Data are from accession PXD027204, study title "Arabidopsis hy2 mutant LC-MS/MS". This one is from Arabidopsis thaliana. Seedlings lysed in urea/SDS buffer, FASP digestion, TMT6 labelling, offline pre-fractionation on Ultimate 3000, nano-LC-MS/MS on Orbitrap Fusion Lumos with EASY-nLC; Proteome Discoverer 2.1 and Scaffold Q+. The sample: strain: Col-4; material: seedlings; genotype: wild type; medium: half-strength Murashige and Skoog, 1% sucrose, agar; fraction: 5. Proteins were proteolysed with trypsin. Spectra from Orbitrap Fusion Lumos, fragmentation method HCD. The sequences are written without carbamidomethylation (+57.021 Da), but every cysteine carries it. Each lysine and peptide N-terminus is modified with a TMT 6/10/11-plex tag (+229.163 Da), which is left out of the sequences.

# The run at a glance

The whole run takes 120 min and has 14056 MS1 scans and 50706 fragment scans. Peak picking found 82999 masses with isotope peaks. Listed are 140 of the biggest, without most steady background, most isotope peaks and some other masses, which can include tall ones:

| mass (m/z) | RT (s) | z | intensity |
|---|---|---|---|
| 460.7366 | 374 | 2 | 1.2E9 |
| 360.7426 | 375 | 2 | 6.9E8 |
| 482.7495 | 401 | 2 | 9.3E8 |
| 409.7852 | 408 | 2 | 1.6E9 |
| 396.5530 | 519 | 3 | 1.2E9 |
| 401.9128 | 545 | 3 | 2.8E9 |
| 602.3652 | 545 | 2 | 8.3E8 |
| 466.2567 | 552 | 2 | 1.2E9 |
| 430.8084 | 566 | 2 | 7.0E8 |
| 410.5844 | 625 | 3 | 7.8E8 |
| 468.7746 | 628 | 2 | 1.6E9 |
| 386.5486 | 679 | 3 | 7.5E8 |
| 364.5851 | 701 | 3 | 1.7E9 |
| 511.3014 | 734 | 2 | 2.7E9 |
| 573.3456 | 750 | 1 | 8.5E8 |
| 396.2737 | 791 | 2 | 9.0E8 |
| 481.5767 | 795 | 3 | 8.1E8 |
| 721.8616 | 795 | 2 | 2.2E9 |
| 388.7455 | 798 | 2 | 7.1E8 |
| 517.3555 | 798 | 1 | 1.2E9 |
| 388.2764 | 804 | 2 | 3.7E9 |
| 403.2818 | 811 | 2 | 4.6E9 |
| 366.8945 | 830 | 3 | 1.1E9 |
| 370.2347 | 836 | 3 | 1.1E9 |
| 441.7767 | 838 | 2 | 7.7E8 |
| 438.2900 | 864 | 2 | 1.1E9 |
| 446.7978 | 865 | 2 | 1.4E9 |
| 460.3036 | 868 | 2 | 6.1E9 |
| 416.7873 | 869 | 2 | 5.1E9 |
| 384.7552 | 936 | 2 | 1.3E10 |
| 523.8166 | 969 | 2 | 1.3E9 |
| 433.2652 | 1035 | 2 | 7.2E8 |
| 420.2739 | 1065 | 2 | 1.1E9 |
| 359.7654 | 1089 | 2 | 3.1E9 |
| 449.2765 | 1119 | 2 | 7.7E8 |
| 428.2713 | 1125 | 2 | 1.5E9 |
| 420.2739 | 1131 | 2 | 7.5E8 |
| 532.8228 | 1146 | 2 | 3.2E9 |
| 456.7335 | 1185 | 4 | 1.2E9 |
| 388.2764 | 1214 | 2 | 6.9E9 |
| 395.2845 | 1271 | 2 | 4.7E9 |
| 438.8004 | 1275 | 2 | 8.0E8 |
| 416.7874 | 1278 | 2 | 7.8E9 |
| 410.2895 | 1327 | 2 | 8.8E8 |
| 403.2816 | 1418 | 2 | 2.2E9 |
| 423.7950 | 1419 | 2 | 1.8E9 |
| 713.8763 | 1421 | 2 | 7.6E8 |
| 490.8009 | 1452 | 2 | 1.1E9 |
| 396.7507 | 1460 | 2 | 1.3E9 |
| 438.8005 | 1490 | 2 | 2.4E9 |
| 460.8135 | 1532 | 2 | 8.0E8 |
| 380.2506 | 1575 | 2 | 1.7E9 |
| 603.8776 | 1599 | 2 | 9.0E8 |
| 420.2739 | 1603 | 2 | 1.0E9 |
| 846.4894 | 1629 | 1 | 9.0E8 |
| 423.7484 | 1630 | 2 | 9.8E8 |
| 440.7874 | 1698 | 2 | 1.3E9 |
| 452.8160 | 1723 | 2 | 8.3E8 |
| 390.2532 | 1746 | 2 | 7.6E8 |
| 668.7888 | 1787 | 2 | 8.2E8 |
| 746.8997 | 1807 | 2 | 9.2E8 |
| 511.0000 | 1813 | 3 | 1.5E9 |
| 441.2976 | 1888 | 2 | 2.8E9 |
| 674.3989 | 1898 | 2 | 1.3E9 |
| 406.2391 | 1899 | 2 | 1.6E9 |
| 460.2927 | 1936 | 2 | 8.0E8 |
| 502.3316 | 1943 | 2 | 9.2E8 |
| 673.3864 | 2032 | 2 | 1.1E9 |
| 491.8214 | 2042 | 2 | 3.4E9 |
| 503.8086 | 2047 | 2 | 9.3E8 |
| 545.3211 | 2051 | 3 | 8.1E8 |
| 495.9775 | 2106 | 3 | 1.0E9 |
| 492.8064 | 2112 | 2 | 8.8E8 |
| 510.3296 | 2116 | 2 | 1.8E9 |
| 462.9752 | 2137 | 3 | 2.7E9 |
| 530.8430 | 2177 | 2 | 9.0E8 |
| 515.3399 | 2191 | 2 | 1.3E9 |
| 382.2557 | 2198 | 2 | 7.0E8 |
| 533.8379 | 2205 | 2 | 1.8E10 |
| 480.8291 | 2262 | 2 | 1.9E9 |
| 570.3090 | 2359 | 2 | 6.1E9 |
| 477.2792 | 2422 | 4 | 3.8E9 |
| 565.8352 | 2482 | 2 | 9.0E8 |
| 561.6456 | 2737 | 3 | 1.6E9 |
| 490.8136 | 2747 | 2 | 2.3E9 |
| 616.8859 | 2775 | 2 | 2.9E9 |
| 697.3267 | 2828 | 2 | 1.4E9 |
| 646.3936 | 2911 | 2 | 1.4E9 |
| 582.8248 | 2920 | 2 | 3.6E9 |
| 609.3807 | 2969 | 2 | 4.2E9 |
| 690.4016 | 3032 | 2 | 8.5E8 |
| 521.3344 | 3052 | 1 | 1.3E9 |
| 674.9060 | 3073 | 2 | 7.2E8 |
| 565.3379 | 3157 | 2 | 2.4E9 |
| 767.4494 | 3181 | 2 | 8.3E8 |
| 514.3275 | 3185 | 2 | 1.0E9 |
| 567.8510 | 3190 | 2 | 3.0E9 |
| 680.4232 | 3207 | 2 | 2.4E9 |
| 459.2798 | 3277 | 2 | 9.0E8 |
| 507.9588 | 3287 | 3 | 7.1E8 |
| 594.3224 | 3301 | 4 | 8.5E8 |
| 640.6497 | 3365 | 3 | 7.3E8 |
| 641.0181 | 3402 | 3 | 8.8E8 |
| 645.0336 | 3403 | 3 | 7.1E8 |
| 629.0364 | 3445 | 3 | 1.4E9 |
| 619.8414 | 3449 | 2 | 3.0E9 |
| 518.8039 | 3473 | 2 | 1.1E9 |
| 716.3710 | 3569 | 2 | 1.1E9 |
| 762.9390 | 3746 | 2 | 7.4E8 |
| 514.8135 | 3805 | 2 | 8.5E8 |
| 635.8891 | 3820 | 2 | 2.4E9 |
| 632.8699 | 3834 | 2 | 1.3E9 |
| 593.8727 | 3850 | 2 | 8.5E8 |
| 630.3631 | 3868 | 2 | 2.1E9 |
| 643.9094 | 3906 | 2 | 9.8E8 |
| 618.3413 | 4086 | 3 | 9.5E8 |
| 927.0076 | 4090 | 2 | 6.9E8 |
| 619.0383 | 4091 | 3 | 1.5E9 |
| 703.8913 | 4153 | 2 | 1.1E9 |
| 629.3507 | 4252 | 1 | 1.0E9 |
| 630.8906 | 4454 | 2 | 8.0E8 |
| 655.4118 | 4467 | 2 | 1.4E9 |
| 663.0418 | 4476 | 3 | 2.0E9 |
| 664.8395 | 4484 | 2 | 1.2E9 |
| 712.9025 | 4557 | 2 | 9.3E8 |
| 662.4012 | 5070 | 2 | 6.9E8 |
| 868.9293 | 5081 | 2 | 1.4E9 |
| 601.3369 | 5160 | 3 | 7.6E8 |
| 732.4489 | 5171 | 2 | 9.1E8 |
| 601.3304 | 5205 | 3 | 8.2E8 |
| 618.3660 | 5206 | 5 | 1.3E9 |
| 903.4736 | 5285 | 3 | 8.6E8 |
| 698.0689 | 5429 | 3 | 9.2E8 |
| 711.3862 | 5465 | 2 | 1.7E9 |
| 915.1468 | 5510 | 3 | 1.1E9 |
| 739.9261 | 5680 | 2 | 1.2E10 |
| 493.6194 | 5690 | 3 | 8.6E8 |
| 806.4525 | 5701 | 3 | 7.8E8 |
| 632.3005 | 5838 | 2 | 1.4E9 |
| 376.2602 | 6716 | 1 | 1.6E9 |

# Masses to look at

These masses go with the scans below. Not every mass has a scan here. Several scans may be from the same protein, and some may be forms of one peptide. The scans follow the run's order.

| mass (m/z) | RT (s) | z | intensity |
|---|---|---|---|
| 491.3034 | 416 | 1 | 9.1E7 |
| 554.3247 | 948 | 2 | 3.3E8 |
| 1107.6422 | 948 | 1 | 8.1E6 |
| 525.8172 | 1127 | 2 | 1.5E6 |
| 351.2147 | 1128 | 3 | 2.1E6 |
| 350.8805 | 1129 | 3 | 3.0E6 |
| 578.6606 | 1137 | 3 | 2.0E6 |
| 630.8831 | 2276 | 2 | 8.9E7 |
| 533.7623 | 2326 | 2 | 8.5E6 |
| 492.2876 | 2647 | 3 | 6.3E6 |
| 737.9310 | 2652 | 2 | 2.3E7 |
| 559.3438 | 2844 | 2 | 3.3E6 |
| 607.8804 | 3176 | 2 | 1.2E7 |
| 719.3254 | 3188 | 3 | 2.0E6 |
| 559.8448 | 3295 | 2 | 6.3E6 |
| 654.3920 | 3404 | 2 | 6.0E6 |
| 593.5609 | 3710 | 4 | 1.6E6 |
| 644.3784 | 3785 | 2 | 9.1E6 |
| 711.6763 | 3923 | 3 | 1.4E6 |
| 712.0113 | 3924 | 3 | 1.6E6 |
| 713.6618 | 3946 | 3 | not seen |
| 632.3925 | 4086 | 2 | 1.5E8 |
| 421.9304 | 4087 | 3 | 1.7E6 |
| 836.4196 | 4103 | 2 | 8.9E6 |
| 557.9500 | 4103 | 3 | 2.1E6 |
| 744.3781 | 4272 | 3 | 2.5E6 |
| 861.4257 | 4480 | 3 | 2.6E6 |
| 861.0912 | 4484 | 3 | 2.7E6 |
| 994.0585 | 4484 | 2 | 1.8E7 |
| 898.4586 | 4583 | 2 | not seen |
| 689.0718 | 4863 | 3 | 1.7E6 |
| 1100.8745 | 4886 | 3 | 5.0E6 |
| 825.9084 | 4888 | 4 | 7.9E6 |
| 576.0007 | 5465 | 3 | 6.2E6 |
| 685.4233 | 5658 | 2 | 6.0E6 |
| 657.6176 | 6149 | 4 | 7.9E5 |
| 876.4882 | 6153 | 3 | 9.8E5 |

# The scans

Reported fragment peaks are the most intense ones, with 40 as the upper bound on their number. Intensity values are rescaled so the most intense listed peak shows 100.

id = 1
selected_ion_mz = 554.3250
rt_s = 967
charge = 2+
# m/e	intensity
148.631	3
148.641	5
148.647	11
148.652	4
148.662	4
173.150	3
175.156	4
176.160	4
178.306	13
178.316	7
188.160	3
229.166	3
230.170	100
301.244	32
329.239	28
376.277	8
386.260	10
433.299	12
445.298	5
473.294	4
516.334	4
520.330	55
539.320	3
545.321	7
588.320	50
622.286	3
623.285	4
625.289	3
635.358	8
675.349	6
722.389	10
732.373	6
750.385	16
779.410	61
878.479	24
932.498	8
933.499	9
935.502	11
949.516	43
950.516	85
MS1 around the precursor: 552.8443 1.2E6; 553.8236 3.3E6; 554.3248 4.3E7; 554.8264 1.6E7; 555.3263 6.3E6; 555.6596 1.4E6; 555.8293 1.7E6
Plausible peptides: {"VGSDSGK": "near certain"}
Interpreted peaks:
y1: 376.277
y2: 433.299
y3: 520.330
y4: 635.358
y5: 722.389
y6: 779.410
b1: 329.239
b2: 386.260
b3: 473.294
b4: 588.320
b5: 675.349
b6: 732.373
a1: 301.244
a3: 445.298
p-H2O^2: 545.321
whole tag: 230.170

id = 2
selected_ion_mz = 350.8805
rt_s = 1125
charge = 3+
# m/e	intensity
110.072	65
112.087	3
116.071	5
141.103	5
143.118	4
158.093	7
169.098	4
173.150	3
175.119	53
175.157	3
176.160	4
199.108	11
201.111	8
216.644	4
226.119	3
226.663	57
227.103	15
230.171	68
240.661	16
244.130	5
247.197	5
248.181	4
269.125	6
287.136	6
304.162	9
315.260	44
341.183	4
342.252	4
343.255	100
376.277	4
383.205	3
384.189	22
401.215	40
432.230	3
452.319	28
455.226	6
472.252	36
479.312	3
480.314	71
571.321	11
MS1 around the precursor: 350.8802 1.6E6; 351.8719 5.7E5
Plausible peptides: {"LHVAPER": "near certain"}
Interpreted peaks:
y1: 175.119
y2: 304.162
y3: 401.215
y3^2: 201.111
y4: 472.252
y5: 571.321
b1: 343.255
b2: 480.314
b2^2: 240.661
y1-NH3: 158.093
y2-NH3: 287.136
y3-H2O: 383.205
y3-NH3: 384.189
y4-NH3: 455.226
a1: 315.260
a2: 452.319
internal-AP-CO: 141.103
internal-AP: 169.098
internal-PE-CO: 199.108
internal-PE: 227.103
imm(H): 110.072
imm(R-NH3): 112.087
whole tag: 230.171

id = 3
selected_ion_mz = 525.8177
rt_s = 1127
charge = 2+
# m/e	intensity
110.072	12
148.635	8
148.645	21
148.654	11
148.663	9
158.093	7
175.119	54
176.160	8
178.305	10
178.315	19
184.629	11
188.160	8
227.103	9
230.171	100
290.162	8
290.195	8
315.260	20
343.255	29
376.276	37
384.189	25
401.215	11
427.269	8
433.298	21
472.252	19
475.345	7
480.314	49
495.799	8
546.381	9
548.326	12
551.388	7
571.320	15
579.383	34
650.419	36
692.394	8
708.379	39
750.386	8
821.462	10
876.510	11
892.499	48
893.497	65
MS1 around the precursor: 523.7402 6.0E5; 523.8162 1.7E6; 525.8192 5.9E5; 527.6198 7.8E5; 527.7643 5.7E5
The same neutral mass as scan 2, at another charge and at about the same time. Shared peaks include that scan's b1, b2, y1, y3, y4 and y5.
Plausible peptides: {"LHVAPER": "near certain"}
Interpreted peaks:
y1: 175.119
y3: 401.215
y4: 472.252
y5: 571.320
y6: 708.379
b1: 343.255
b2: 480.314
b3: 579.383
b4: 650.419
b6: 876.510
y1-NH3: 158.093
y3-NH3: 384.189
a1: 315.260
a3: 551.388
internal-PE: 227.103
imm(H): 110.072
whole tag: 230.171

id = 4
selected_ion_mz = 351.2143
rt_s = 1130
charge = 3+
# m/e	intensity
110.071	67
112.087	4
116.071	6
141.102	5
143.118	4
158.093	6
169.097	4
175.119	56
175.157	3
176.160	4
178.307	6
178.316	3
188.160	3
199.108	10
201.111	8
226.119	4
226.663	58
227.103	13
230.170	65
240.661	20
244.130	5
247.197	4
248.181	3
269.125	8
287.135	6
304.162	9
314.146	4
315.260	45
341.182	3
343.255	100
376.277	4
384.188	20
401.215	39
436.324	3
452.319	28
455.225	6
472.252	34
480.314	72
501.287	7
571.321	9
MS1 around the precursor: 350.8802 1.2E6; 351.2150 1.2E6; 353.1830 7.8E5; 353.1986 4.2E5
Plausible peptides: {"LHVAPER via the M+1 peak": "near certain"}
Interpreted peaks:
y1: 175.119
y2: 304.162
y3: 401.215
y3^2: 201.111
y4: 472.252
y5: 571.321
b1: 343.255
b2: 480.314
b2^2: 240.661
y1-NH3: 158.093
y2-NH3: 287.135
y3-NH3: 384.188
y4-NH3: 455.225
a1: 315.260
a2: 452.319
internal-AP-CO: 141.102
internal-AP: 169.097
internal-PE-CO: 199.108
internal-PE: 227.103
imm(H): 110.071
imm(R-NH3): 112.087
whole tag: 230.170

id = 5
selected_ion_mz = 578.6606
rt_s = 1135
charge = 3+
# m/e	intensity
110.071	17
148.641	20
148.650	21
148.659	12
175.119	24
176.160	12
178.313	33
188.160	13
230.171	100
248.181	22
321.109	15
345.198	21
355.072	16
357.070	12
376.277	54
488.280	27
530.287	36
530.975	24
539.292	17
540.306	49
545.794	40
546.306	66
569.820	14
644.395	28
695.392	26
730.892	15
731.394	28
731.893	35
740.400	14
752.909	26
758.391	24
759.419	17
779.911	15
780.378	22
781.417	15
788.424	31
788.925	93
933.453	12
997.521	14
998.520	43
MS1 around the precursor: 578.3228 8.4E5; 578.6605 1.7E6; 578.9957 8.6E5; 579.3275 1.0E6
Plausible peptides: {"DASKDDKGNP": "toss-up"}
Interpreted peaks:
y4: 644.395
y5: 759.419
y9^2: 695.392
b1: 345.198
b5^2: 488.280
b6^2: 545.794
whole tag: 230.171

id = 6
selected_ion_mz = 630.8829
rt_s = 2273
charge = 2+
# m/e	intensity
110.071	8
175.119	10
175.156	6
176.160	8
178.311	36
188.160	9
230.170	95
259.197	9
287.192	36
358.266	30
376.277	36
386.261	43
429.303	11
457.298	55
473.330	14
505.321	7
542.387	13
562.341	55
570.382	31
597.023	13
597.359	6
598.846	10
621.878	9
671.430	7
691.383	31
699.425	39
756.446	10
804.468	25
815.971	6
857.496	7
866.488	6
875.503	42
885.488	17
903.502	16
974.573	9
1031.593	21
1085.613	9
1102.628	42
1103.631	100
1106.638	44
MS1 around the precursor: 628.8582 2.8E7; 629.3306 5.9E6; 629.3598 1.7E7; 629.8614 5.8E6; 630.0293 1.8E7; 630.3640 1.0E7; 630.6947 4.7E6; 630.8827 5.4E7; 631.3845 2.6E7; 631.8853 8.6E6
Plausible peptides: {"GVALEGEK": "near certain"}
Interpreted peaks:
y1: 376.277
y2: 505.321
y3: 562.341
y4: 691.383
y5: 804.468
y6: 875.503
y7: 974.573
b1: 287.192
b2: 386.261
b3: 457.298
b4: 570.382
b5: 699.425
b6: 756.446
b7: 885.488
y6-H2O: 857.496
a1: 259.197
a2: 358.266
a3: 429.303
a4: 542.387
a5: 671.430
p-H2O^2: 621.878
whole tag: 230.170

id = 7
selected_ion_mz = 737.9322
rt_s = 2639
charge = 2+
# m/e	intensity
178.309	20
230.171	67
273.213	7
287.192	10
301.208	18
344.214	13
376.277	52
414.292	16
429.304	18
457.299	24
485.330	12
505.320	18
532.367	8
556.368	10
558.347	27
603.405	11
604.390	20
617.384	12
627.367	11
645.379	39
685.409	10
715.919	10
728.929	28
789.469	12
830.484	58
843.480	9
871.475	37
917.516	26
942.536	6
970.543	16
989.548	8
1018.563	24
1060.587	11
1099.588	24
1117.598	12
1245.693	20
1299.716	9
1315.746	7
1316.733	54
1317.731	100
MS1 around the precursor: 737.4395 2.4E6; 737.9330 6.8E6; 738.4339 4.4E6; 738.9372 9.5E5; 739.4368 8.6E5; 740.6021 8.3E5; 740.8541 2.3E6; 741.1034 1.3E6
Plausible peptides: {"GGLTSPEVEK": "near certain"}
Interpreted peaks:
y1: 376.277
y2: 505.320
y3: 604.390
y5: 830.484
y6: 917.516
y7: 1018.563
b1: 287.192
b2: 344.214
b3: 457.299
b4: 558.347
b5: 645.379
b7: 871.475
b8: 970.543
b9: 1099.588
b5-H2O: 627.367
a3: 429.304
a5: 617.384
a7: 843.480
p-H2O^2: 728.929
whole tag: 230.171

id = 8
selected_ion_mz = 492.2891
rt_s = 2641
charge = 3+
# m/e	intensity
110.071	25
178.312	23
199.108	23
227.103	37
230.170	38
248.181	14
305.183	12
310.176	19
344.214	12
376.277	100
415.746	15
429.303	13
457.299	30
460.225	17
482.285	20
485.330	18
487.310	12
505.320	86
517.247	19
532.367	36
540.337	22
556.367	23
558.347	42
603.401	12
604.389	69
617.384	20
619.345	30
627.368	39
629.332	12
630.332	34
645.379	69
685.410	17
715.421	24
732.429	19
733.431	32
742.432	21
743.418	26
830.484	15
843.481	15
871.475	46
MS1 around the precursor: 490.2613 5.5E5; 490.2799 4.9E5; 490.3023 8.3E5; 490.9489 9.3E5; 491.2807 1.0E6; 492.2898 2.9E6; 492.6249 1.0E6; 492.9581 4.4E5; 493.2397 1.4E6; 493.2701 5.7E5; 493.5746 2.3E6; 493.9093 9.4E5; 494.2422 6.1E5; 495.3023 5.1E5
Same neutral mass as scan 7, in a different charge state and at about the same time. Recurring here: that scan's b3, b4, b5, b7, y1, y2, y3 and y5.
Plausible peptides: {"GGLTSPEVEK": "near certain"}
Interpreted peaks:
y1: 376.277
y2: 505.320
y3: 604.389
y4: 733.431
y5: 830.484
y5^2: 415.746
b2: 344.214
b3: 457.299
b4: 558.347
b5: 645.379
b6: 742.432
b7: 871.475
y2-H2O: 487.310
y4-H2O: 715.421
b4-H2O: 540.337
b5-H2O: 627.368
a3: 429.303
a5: 617.384
a7: 843.481
internal-PE-CO: 199.108
internal-PE: 227.103
whole tag: 230.170

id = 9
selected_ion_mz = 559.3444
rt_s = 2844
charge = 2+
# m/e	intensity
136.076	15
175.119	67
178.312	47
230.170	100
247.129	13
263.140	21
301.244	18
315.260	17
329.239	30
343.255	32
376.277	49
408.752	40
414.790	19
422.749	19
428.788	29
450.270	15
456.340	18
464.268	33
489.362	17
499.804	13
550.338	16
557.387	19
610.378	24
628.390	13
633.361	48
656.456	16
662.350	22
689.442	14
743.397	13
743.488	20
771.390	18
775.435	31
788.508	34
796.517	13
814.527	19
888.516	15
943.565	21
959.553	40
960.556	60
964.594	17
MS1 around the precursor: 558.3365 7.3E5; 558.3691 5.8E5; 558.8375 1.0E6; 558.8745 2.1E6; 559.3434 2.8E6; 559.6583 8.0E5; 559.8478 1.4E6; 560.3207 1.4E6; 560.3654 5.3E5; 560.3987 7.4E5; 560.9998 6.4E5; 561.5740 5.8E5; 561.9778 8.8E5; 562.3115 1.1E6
Plausible peptides: {"LLTVSAER": "near certain"}
Interpreted peaks:
y1: 175.119
y6: 662.350
y7: 775.435
b1: 343.255
b2: 456.340
b3: 557.387
b4: 656.456
b5: 743.488
b6: 814.527
b7: 943.565
b6-H2O: 796.517
a1: 315.260
p-H2O^2: 550.338
whole tag: 230.170

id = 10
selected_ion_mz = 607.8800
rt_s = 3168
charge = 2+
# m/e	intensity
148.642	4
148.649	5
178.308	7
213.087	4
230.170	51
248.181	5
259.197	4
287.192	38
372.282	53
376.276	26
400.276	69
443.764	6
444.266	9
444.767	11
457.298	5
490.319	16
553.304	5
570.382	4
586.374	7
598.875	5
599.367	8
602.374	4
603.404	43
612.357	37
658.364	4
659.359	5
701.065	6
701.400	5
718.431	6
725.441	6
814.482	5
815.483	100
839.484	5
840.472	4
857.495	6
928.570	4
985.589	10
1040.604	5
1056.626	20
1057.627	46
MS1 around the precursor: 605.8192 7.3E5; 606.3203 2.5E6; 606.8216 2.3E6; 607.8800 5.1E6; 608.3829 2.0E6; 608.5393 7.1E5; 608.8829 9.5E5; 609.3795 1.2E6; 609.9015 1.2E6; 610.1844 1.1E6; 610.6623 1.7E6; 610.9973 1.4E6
Plausible peptides: {"GIPDINK": "near certain"}
Interpreted peaks:
y1: 376.276
y2: 490.319
y3: 603.404
y4: 718.431
y5: 815.483
y6: 928.570
b1: 287.192
b2: 400.276
b4: 612.357
b5: 725.441
b6: 839.484
y3-NH3: 586.374
y4-NH3: 701.400
a1: 259.197
a2: 372.282
p-H2O^2: 598.875
p-NH3^2: 599.367
internal-PD: 213.087
whole tag: 230.170

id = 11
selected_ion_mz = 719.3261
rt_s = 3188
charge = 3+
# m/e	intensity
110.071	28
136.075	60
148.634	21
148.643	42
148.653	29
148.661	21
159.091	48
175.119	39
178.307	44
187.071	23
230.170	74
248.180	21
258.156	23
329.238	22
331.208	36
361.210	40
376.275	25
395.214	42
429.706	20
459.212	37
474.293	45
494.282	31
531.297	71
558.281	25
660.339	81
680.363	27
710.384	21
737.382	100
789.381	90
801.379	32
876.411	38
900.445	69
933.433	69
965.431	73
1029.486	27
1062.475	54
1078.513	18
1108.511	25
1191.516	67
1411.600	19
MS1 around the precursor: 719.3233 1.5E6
Plausible peptides: {"VSDEESGEEYGWVHM(ox)R via the M+1 peak": "very likely", "VSDEESGEEYGWVH(ox)MR via the M+1 peak": "long shot"}
The site of the modification is ambiguous.
Interpreted peaks, taking the likeliest candidate:
y1: 175.119
y3: 459.212
y4: 558.281
y6: 801.379
b1: 329.238
b3: 531.297
b4: 660.339
b5: 789.381
b6: 876.411
b7: 933.433
b8: 1062.475
b9: 1191.516
b11: 1411.600
y2-CH4SO: 258.156
y3-CH4SO: 395.214
y4-CH4SO: 494.282
y5-CH4SO: 680.363
y6-CH4SO: 737.382
y7-CH4SO: 900.445
y8-CH4SO: 1029.486
internal-GE: 187.071
imm(H): 110.071
imm(Y): 136.075
imm(W): 159.091
whole tag: 230.170

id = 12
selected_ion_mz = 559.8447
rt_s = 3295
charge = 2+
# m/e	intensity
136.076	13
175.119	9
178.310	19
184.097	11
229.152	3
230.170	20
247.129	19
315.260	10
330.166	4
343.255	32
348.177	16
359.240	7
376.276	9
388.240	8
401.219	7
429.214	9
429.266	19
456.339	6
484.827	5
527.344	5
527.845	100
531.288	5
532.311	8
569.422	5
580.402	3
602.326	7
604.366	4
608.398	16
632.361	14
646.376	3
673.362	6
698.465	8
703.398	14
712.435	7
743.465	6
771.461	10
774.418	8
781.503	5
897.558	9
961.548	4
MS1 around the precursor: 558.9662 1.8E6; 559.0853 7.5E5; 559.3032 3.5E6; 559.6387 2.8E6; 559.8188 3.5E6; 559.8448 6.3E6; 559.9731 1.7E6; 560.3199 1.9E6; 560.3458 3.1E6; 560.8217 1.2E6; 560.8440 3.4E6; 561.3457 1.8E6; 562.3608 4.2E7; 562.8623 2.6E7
Plausible peptides: {"IIIEM(ox)VR": "very likely"}
Interpreted peaks:
y1: 175.119
b1: 343.255
b2: 456.339
b3: 569.422
b4: 698.465
y6-CH4SO: 712.435
b5-CH4SO: 781.503
a1: 315.260
p-CH4SO^2: 527.845
whole tag: 230.170

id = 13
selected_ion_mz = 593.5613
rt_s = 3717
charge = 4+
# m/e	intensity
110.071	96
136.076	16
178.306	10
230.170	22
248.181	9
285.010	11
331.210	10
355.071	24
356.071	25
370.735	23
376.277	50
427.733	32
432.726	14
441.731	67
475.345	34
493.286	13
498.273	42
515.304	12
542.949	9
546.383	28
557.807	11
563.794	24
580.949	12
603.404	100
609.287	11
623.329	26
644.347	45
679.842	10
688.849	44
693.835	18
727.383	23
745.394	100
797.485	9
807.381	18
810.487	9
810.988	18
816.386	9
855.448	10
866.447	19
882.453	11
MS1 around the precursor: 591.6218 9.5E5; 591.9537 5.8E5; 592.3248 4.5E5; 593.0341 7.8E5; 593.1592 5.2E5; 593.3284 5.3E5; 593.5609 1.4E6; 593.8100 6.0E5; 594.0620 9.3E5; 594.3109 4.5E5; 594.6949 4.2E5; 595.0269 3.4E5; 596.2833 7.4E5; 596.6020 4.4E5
Plausible peptides: {"DGIETHLMMETSGHGAVK": "near certain"}
Interpreted peaks:
y1: 376.277
y2: 475.345
y3: 546.383
y4: 603.404
y5^2: 370.735
y6: 797.485
y8^2: 493.286
y9^2: 557.807
y10^2: 623.329
y11^2: 688.849
y13^3: 542.949
b3: 515.304
b4: 644.347
b5: 745.394
b6: 882.453
b6^2: 441.731
b7^2: 498.273
b8^2: 563.794
b10^2: 693.835
b13^2: 816.386
b15^3: 609.287
y11-H2O^2: 679.842
b5-H2O: 727.383
b6-H2O^2: 432.726
b13-H2O^2: 807.381
imm(H): 110.071
whole tag: 230.170

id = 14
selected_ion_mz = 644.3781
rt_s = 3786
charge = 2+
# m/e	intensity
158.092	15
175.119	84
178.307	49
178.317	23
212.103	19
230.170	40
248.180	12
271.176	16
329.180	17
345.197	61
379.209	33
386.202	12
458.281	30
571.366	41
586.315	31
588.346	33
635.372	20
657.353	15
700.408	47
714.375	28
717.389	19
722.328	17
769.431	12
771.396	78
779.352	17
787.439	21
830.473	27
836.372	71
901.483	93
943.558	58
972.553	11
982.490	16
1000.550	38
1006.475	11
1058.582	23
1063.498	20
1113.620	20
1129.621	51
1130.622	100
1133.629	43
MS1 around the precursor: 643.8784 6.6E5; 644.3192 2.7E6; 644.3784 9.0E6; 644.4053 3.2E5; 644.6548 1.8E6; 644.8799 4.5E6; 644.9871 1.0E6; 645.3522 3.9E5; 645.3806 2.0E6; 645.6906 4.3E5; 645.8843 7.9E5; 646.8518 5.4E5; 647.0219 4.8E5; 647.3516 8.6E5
Plausible peptides: {"DLIESNVLR": "near certain"}
Interpreted peaks:
y1: 175.119
y5: 588.346
y6: 717.389
y7: 830.473
y8: 943.558
b1: 345.197
b2: 458.281
b3: 571.366
b4: 700.408
b5: 787.439
b6: 901.483
b7: 1000.550
y1-NH3: 158.092
y2-NH3: 271.176
b5-H2O: 769.431
a7: 972.553
p-H2O^2: 635.372
whole tag: 230.170
Probably mixed in: GGQGGAGGPGGLGGPMDFGR, charge 3, m/z 644.32; its peaks: y3 379.209, b5 586.315, b6 657.353, b7 714.375, y6 722.328, b8 771.396, y7 779.352, y8 836.372, b11 982.490, y10 1006.475, y11 1063.498

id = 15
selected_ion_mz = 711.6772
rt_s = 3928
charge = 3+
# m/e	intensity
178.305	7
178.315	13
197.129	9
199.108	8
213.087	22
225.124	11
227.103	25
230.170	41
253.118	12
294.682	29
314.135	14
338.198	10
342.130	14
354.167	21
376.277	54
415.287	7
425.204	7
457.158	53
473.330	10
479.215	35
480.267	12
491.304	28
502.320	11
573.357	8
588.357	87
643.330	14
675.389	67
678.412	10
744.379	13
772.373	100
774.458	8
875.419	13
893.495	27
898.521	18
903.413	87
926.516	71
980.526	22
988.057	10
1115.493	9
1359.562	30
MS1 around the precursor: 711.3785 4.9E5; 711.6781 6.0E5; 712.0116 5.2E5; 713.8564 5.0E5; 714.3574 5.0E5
Plausible peptides: {"SYYEMPDEDVSPDK": "near certain"}
Interpreted peaks:
y1: 376.277
y2: 491.304
y3: 588.357
y3^2: 294.682
y4: 675.389
y4^2: 338.198
y5: 774.458
b2: 480.267
b3: 643.330
b4: 772.373
b5: 903.413
b7: 1115.493
b9: 1359.562
a4: 744.379
a5: 875.419
internal-PD: 213.087
internal-PDE: 342.130
internal-PDED: 457.158
whole tag: 230.170

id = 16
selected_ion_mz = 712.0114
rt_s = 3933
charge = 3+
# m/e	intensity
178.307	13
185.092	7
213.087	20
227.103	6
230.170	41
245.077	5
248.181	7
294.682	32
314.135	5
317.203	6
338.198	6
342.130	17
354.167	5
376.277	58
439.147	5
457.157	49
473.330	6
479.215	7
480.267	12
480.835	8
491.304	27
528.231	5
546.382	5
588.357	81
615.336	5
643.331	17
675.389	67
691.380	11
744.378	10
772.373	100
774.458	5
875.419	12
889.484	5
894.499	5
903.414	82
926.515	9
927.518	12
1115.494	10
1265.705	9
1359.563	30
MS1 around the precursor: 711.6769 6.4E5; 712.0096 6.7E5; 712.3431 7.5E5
Plausible peptides: {"SYYEMPDEDVSPDK via the M+1 peak": "near certain"}
Interpreted peaks:
y1: 376.277
y2: 491.304
y3: 588.357
y3^2: 294.682
y4: 675.389
y4^2: 338.198
y5: 774.458
y6: 889.484
b1: 317.203
b2: 480.267
b3: 643.331
b4: 772.373
b5: 903.414
b7: 1115.494
b9: 1359.563
a3: 615.336
a4: 744.378
a5: 875.419
internal-SP: 185.092
internal-PD: 213.087
internal-DE: 245.077
internal-PDE: 342.130
internal-PDED: 457.157
whole tag: 230.170

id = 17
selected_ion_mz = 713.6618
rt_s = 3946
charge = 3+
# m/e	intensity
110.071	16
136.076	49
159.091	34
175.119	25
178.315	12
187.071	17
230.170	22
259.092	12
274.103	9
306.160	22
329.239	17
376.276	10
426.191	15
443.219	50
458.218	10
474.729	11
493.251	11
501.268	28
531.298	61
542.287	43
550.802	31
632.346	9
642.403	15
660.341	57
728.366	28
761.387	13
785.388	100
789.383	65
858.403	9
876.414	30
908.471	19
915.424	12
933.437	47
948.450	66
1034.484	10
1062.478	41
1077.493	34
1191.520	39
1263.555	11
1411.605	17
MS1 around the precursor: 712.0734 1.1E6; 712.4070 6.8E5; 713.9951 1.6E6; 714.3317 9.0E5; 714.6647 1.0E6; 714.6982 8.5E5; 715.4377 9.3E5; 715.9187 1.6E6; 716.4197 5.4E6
Plausible peptides: {"VSDEESGEEYGWVHMR": "near certain"}
Interpreted peaks:
y1: 175.119
y2: 306.160
y3: 443.219
y4: 542.287
y5: 728.366
y6: 785.388
y7: 948.450
y7^2: 474.729
y8: 1077.493
y10: 1263.555
b1: 329.239
b3: 531.298
b4: 660.341
b5: 789.383
b6: 876.414
b7: 933.437
b8: 1062.478
b9: 1191.520
b11: 1411.605
y3-NH3: 426.191
b6-H2O: 858.403
b7-H2O: 915.424
a4: 632.346
a5: 761.387
a8: 1034.484
internal-GE: 187.071
internal-EE: 259.092
internal-ESG: 274.103
imm(H): 110.071
imm(Y): 136.076
imm(W): 159.091
whole tag: 230.170

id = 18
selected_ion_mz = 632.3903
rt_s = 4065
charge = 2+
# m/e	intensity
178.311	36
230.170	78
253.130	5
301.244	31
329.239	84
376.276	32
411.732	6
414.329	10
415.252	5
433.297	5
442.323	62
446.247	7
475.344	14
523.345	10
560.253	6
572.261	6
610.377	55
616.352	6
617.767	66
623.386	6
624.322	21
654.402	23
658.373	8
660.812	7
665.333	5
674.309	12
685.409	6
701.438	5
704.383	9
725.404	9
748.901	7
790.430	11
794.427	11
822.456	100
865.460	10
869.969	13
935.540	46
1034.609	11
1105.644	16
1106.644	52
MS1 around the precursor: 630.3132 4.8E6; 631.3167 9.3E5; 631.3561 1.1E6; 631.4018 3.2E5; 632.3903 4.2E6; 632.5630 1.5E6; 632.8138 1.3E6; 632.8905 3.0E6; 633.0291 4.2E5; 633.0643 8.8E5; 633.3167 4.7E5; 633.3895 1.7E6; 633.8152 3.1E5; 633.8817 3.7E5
Plausible peptides: {"VLPDSFK": "near certain"}
Interpreted peaks:
y1: 376.276
y2: 523.345
y3: 610.377
y4: 725.404
y5: 822.456
y5^2: 411.732
y6: 935.540
b1: 329.239
b2: 442.323
b4: 654.402
a1: 301.244
a2: 414.329
p-H2O^2: 623.386
whole tag: 230.170

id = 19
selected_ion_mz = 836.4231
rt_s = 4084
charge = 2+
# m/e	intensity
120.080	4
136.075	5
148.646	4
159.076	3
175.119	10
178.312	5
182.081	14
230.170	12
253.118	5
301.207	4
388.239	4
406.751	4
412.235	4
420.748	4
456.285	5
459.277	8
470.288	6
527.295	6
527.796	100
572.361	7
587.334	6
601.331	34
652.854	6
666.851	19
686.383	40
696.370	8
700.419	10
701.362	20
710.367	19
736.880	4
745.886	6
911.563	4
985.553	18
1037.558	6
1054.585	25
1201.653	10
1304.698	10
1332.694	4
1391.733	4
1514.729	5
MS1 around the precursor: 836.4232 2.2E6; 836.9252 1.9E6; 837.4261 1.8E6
Plausible peptides: {"TRPQQVDFMSAY": "near certain"}
Interpreted peaks:
y1: 182.081
y2: 253.118
b7: 1054.585
b7^2: 527.796
b8: 1201.653
b8^2: 601.331
b9: 1332.694
b9^2: 666.851
b10^2: 710.367
b11^2: 745.886
b7-NH3: 1037.558
b10-H2O^2: 701.362
b11-H2O^2: 736.880
a9: 1304.698
internal-SA: 159.076
imm(F): 120.080
imm(Y): 136.075
whole tag: 230.170

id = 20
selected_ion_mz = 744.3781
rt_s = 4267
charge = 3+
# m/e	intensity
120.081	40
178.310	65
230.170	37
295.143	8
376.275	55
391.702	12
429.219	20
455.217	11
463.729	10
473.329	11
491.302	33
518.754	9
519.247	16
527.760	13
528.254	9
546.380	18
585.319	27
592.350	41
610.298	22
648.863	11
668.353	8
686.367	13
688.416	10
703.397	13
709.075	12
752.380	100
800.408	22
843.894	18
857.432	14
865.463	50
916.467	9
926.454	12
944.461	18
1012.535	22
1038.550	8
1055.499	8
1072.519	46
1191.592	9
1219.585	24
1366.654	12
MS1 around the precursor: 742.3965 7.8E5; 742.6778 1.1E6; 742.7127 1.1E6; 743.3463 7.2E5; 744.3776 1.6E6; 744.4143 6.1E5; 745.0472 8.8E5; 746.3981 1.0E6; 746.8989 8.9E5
Plausible peptides: {"SGPNTNGSQFFICTDK": "near certain"}
Interpreted peaks:
y1: 376.275
y2: 491.302
y3: 592.350
y4: 752.380
y5: 865.463
y6: 1012.535
b4: 585.319
b5: 686.367
b6: 800.408
b7: 857.432
b8: 944.461
b9: 1072.519
b10: 1219.585
b11: 1366.654
b5-H2O: 668.353
b8-H2O: 926.454
b9-NH3: 1055.499
a8: 916.467
a10: 1191.592
internal-FF: 295.143
imm(F): 120.081
whole tag: 230.170

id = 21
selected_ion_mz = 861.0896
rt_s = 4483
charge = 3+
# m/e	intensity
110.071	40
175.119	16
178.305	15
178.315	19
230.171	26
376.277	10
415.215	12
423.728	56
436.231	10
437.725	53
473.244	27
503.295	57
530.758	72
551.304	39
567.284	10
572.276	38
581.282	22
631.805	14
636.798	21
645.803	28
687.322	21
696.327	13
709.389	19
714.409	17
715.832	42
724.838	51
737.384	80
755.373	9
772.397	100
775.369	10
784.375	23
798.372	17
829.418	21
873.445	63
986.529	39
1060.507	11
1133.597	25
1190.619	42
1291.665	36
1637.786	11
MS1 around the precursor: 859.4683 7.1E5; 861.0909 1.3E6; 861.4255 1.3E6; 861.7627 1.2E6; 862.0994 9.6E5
Plausible peptides: {"YSAWHADTETGFITPGDTQVR": "near certain"}
Interpreted peaks:
y1: 175.119
y4: 503.295
y7: 772.397
y8: 873.445
y9: 986.529
y10: 1133.597
y11: 1190.619
y12: 1291.665
b3: 551.304
b4: 737.384
b5^2: 437.725
b6^2: 473.244
b7: 1060.507
b7^2: 530.758
b8^2: 581.282
b9^2: 645.803
b10^2: 696.327
b11^2: 724.838
b12^2: 798.372
y7-NH3: 755.373
b8-H2O^2: 572.276
b9-H2O^2: 636.798
b10-H2O^2: 687.322
b11-H2O^2: 715.832
a4: 709.389
imm(H): 110.071
whole tag: 230.171

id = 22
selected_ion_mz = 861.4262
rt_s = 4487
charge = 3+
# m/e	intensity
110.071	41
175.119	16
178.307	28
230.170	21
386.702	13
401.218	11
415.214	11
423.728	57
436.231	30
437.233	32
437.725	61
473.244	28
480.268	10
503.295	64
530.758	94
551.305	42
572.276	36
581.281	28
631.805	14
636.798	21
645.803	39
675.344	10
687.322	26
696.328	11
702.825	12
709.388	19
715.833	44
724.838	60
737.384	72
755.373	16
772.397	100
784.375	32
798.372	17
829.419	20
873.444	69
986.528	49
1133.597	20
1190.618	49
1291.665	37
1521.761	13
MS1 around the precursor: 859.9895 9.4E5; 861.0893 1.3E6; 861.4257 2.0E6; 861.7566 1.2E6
Plausible peptides: {"YSAWHADTETGFITPGDTQVR via the M+1 peak": "near certain"}
Interpreted peaks:
y1: 175.119
y4: 503.295
y6: 675.344
y7: 772.397
y7^2: 386.702
y8: 873.444
y9: 986.528
y10: 1133.597
y11: 1190.618
y12: 1291.665
y14: 1521.761
b2: 480.268
b3: 551.305
b4: 737.384
b5^2: 437.725
b6^2: 473.244
b7^2: 530.758
b8^2: 581.281
b9^2: 645.803
b10^2: 696.328
b11^2: 724.838
b12^2: 798.372
y7-NH3: 755.373
b8-H2O^2: 572.276
b9-H2O^2: 636.798
b10-H2O^2: 687.322
b11-H2O^2: 715.833
a4: 709.388
imm(H): 110.071
whole tag: 230.170

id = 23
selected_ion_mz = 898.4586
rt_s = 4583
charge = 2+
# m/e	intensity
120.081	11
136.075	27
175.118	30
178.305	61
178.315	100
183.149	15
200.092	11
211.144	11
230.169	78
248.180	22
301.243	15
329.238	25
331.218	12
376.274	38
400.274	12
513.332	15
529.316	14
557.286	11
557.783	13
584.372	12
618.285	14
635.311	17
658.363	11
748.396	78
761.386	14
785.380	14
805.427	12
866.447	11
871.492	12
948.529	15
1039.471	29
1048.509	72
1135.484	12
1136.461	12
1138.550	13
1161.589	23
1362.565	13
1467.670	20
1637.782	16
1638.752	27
Plausible peptides: {"VAEEFQDLPAYER": "near certain"}
Interpreted peaks:
y1: 175.118
y5: 635.311
y6: 748.396
y9: 1138.550
y12: 1467.670
b1: 329.238
b2: 400.274
b3: 529.316
b4: 658.363
b5: 805.427
b7: 1048.509
b8: 1161.589
y5-NH3: 618.285
a1: 301.243
internal-LP-CO: 183.149
internal-LP: 211.144
imm(F): 120.081
imm(Y): 136.075
whole tag: 230.169

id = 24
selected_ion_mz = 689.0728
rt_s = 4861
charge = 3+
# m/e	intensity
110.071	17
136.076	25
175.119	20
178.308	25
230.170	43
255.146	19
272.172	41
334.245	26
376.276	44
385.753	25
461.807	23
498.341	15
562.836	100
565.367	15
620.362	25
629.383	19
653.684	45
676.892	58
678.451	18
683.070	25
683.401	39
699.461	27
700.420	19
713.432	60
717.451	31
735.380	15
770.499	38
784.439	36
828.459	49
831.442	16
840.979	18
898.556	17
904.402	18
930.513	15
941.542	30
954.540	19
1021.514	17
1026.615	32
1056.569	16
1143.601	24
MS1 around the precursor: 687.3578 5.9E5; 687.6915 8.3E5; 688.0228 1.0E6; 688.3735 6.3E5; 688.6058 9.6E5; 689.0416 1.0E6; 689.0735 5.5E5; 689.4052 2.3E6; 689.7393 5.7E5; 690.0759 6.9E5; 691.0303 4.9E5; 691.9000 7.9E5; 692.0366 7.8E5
Plausible peptides: {"RPVILNSDLDSQLIPR": "near certain"}
Interpreted peaks:
y1: 175.119
y2: 272.172
y4: 498.341
y6: 713.432
y7: 828.459
y8: 941.542
y9: 1056.569
y10: 1143.601
b6^2: 461.807
b8^2: 562.836
b10^2: 676.892
b12^2: 784.439
b13^2: 840.979
y2-NH3: 255.146
b3-NH3: 565.367
b4-NH3: 678.451
p-H2O^3: 683.070
p-NH3^3: 683.401
whole tag: 230.170

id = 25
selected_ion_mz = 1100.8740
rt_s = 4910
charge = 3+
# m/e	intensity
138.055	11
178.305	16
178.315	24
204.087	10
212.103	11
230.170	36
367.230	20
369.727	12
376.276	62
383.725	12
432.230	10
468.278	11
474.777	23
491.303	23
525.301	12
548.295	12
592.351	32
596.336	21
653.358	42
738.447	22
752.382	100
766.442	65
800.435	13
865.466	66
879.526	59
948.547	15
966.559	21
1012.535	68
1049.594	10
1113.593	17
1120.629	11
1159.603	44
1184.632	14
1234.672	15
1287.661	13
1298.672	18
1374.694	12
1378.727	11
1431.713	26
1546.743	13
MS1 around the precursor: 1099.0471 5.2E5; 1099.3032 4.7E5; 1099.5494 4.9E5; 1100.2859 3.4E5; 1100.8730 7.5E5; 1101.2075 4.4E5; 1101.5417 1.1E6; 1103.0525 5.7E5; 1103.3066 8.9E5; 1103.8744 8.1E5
Compared with scan 20, this peptide measures about 1069.49 Da heavier. The peaks in common include that scan's y1, y2, y3, y4, y5 and y6.
Plausible peptides: {"HTGAGILSM(ox)ANSGPNTN(deam)GSQFFICTDK": "very likely"}
Interpreted peaks:
y1: 376.276
y2: 491.303
y3: 592.351
y4: 752.382
y5: 865.466
y6: 1012.535
y7: 1159.603
y8: 1287.661
y9: 1374.694
y10: 1431.713
y11: 1546.743
b1: 367.230
b2: 468.278
b3: 525.301
b4: 596.336
b5: 653.358
b6: 766.442
b6^2: 383.725
b7: 879.526
b8: 966.559
b9: 1113.593
b10: 1184.632
b11: 1298.672
b8-H2O: 948.547
b8-H2O^2: 474.777
b9-CH4SO: 1049.594
b9-H2O^2: 548.295
b10-CH4SO: 1120.629
b11-CH4SO: 1234.672
b13-CH4SO: 1378.727
a6: 738.447
internal-PN: 212.103
whole tag: 230.170

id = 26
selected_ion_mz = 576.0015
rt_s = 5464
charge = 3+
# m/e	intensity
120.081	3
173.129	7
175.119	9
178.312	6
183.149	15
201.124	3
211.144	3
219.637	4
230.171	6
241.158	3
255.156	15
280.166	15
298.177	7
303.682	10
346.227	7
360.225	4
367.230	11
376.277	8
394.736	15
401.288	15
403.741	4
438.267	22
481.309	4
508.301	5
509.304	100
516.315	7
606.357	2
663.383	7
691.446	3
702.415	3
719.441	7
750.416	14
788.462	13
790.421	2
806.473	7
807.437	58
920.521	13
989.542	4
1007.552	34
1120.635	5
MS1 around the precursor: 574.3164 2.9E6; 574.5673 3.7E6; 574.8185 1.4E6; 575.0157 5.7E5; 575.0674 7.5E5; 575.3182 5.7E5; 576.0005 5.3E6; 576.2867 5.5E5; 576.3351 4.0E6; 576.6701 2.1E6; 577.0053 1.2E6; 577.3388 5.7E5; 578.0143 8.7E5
Plausible peptides: {"HAAPISLGSFDLLR": "near certain"}
Interpreted peaks:
y1: 175.119
y3: 401.288
y4: 516.315
y5: 663.383
y6: 750.416
y7: 807.437
y8: 920.521
y9: 1007.552
y10: 1120.635
b1: 367.230
b2: 438.267
b2^2: 219.637
b3: 509.304
b3^2: 255.156
b4: 606.357
b4^2: 303.682
b5: 719.441
b5^2: 360.225
b6: 806.473
b6^2: 403.741
y9-H2O: 989.542
b6-H2O: 788.462
b6-H2O^2: 394.736
a3: 481.309
a5: 691.446
internal-IS-CO: 173.129
internal-PI-CO: 183.149
internal-IS: 201.124
internal-PI: 211.144
internal-PIS-H2O: 280.166
internal-PIS: 298.177
imm(F): 120.081
whole tag: 230.171

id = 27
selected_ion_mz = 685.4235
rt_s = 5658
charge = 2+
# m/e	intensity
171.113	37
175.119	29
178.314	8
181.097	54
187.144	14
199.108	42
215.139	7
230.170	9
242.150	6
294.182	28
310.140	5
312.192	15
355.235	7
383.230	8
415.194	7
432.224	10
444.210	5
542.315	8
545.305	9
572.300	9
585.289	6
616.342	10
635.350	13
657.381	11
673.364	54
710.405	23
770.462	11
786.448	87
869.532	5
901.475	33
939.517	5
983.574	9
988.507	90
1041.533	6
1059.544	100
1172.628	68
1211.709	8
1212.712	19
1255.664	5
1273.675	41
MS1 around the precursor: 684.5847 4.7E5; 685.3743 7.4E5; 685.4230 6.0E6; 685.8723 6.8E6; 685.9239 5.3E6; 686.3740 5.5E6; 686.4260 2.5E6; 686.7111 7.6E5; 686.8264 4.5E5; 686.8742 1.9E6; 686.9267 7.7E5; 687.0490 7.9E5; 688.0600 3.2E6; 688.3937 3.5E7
Plausible peptides: {"GLAGELVNVLR": "very likely"}
Interpreted peaks:
y1: 175.119
b5: 657.381
b6: 770.462
b7: 869.532
b8: 983.574
whole tag: 230.170

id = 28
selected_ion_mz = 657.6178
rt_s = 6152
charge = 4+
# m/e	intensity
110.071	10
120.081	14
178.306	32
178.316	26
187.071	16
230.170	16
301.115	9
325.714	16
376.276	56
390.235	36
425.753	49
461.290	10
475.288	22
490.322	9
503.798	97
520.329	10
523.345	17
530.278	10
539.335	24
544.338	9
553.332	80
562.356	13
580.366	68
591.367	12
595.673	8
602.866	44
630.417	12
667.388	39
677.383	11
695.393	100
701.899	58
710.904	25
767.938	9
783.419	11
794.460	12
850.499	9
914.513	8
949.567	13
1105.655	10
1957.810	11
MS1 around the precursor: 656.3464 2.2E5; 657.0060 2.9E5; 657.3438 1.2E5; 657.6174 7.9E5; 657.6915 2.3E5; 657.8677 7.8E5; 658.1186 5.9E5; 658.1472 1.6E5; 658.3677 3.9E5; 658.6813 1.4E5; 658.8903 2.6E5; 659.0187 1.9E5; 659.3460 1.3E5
Plausible peptides: {"ILGHEAVGVVESIGENVDGFK": "near certain"}
Interpreted peaks:
y1: 376.276
y2: 523.345
y3: 580.366
y4: 695.393
y5: 794.460
b4^2: 325.714
b5^2: 390.235
b6: 850.499
b6^2: 425.753
b7: 949.567
b7^2: 475.288
b8^2: 503.798
b9: 1105.655
b9^2: 553.332
b10^2: 602.866
b11^2: 667.388
b12^2: 710.904
y3-H2O: 562.356
y4-H2O: 677.383
b12-H2O^2: 701.899
internal-GE: 187.071
internal-GEN: 301.115
imm(H): 110.071
imm(F): 120.081
whole tag: 230.170

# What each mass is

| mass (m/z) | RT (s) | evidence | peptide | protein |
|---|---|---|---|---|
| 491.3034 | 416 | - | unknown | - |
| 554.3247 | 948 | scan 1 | VGSDSGK | CYP18-4 |
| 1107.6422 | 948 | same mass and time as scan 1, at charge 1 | VGSDSGK | CYP18-4 |
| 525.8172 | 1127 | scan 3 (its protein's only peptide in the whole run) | LHVAPER | At1g31850 (rests on one peptide) |
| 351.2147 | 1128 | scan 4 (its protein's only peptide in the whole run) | LHVAPER via the M+1 peak | At1g31850 (rests on one peptide) |
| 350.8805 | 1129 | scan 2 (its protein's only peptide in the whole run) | LHVAPER | At1g31850 (rests on one peptide) |
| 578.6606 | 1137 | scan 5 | DASKDDKGNP (uncertain) | NRPB1, if the peptide is right |
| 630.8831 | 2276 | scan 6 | GVALEGEK | phosphoglucomutase (alpha-D-glucose-1,6-bisphosphate-dependent) (A0A7G2E3S3) |
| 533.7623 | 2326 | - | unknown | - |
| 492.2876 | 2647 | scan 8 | GGLTSPEVEK | phosphoglucomutase (alpha-D-glucose-1,6-bisphosphate-dependent) (A0A7G2E3S3) |
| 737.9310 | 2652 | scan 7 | GGLTSPEVEK | phosphoglucomutase (alpha-D-glucose-1,6-bisphosphate-dependent) (A0A7G2E3S3) |
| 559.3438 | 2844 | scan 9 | LLTVSAER | MTERF8 |
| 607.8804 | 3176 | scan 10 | GIPDINK | NRPB1 |
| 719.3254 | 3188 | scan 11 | VSDEESGEEYGWVHM(ox)R via the M+1 peak (site uncertain) | phosphoglucomutase (alpha-D-glucose-1,6-bisphosphate-dependent) (A0A7G2E3S3) |
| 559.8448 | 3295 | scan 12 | IIIEM(ox)VR | phosphoglucomutase (alpha-D-glucose-1,6-bisphosphate-dependent) (A0A7G2E3S3) |
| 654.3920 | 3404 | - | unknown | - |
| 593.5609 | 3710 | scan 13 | DGIETHLMMETSGHGAVK | phosphoglucomutase (alpha-D-glucose-1,6-bisphosphate-dependent) (A0A7G2E3S3) |
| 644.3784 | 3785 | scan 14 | DLIESNVLR | RH5 |
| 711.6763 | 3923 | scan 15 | SYYEMPDEDVSPDK | NRPB1 |
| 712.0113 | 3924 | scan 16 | SYYEMPDEDVSPDK via the M+1 peak | NRPB1 |
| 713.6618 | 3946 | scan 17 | VSDEESGEEYGWVHMR | phosphoglucomutase (alpha-D-glucose-1,6-bisphosphate-dependent) (A0A7G2E3S3) |
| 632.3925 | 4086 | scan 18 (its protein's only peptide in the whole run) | VLPDSFK | PIRL4 (rests on one peptide) |
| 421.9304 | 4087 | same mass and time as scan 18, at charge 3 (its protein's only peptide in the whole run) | VLPDSFK | PIRL4 (rests on one peptide) |
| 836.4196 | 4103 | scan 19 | TRPQQVDFMSAY | phosphoglucomutase (alpha-D-glucose-1,6-bisphosphate-dependent) (A0A7G2E3S3) |
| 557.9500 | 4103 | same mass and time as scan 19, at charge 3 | TRPQQVDFMSAY | phosphoglucomutase (alpha-D-glucose-1,6-bisphosphate-dependent) (A0A7G2E3S3) |
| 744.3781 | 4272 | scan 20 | SGPNTNGSQFFICTDK | CYP18-4 |
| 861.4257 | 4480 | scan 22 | YSAWHADTETGFITPGDTQVR via the M+1 peak | NRPB1 |
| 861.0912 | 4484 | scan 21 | YSAWHADTETGFITPGDTQVR | NRPB1 |
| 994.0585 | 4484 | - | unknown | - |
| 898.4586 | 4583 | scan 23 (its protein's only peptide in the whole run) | VAEEFQDLPAYER | ERG (rests on one peptide) |
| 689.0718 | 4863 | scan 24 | RPVILNSDLDSQLIPR | MTERF8 |
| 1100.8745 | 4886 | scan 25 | HTGAGILSM(ox)ANSGPNTN(deam)GSQFFICTDK | CYP18-4 |
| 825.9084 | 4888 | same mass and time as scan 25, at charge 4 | HTGAGILSM(ox)ANSGPNTN(deam)GSQFFICTDK | CYP18-4 |
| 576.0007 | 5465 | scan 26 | HAAPISLGSFDLLR | At1g22430 |
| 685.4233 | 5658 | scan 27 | GLAGELVNVLR | RH5 |
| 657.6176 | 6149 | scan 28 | ILGHEAVGVVESIGENVDGFK | At1g22430 |
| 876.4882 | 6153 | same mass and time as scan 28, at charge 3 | ILGHEAVGVVESIGENVDGFK | At1g22430 |

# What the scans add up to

- Scans 1, 20 and 25: 3 peptides of Peptidyl-prolyl cis-trans isomerase CYP18-4 (CYP18-4, Q42406). These scans cover residues 99-125 and 152-158 of its 172 residues.
- Scans 6, 7, 8, 11, 12, 13, 17 and 19: 6 peptides of phosphoglucomutase (alpha-D-glucose-1,6-bisphosphate-dependent) (AT9943_LOCUS5174, A0A7G2E3S3). These scans cover residues 249-256, 366-375, 397-408, 582-599, 614-620 and 714-729 of its 783 residues.
- Scans 9 and 24: 2 peptides of Transcription termination factor MTERF8, chloroplastic (MTERF8, Q9FK23). These scans cover residues 238-253 and 480-487 of its 500 residues.
- Scans 10, 15, 16, 21 and 22: 3 peptides of DNA-directed RNA polymerase II subunit RPB1 (NRPB1, P18616). These scans cover residues 605-625, 1192-1205 and 1296-1302 of its 1839 residues. Scan 5 may belong here too.
- Scans 14 and 27: 2 peptides of DEAD-box ATP-dependent RNA helicase 5 (RH5, Q9C551). These scans cover residues 254-262 and 476-486 of its 537 residues.
- Scans 26 and 28: 2 peptides of Alcohol dehydrogenase-like 1 (At1g22430, Q9SK86). These scans cover residues 73-93 and 309-322 of its 388 residues.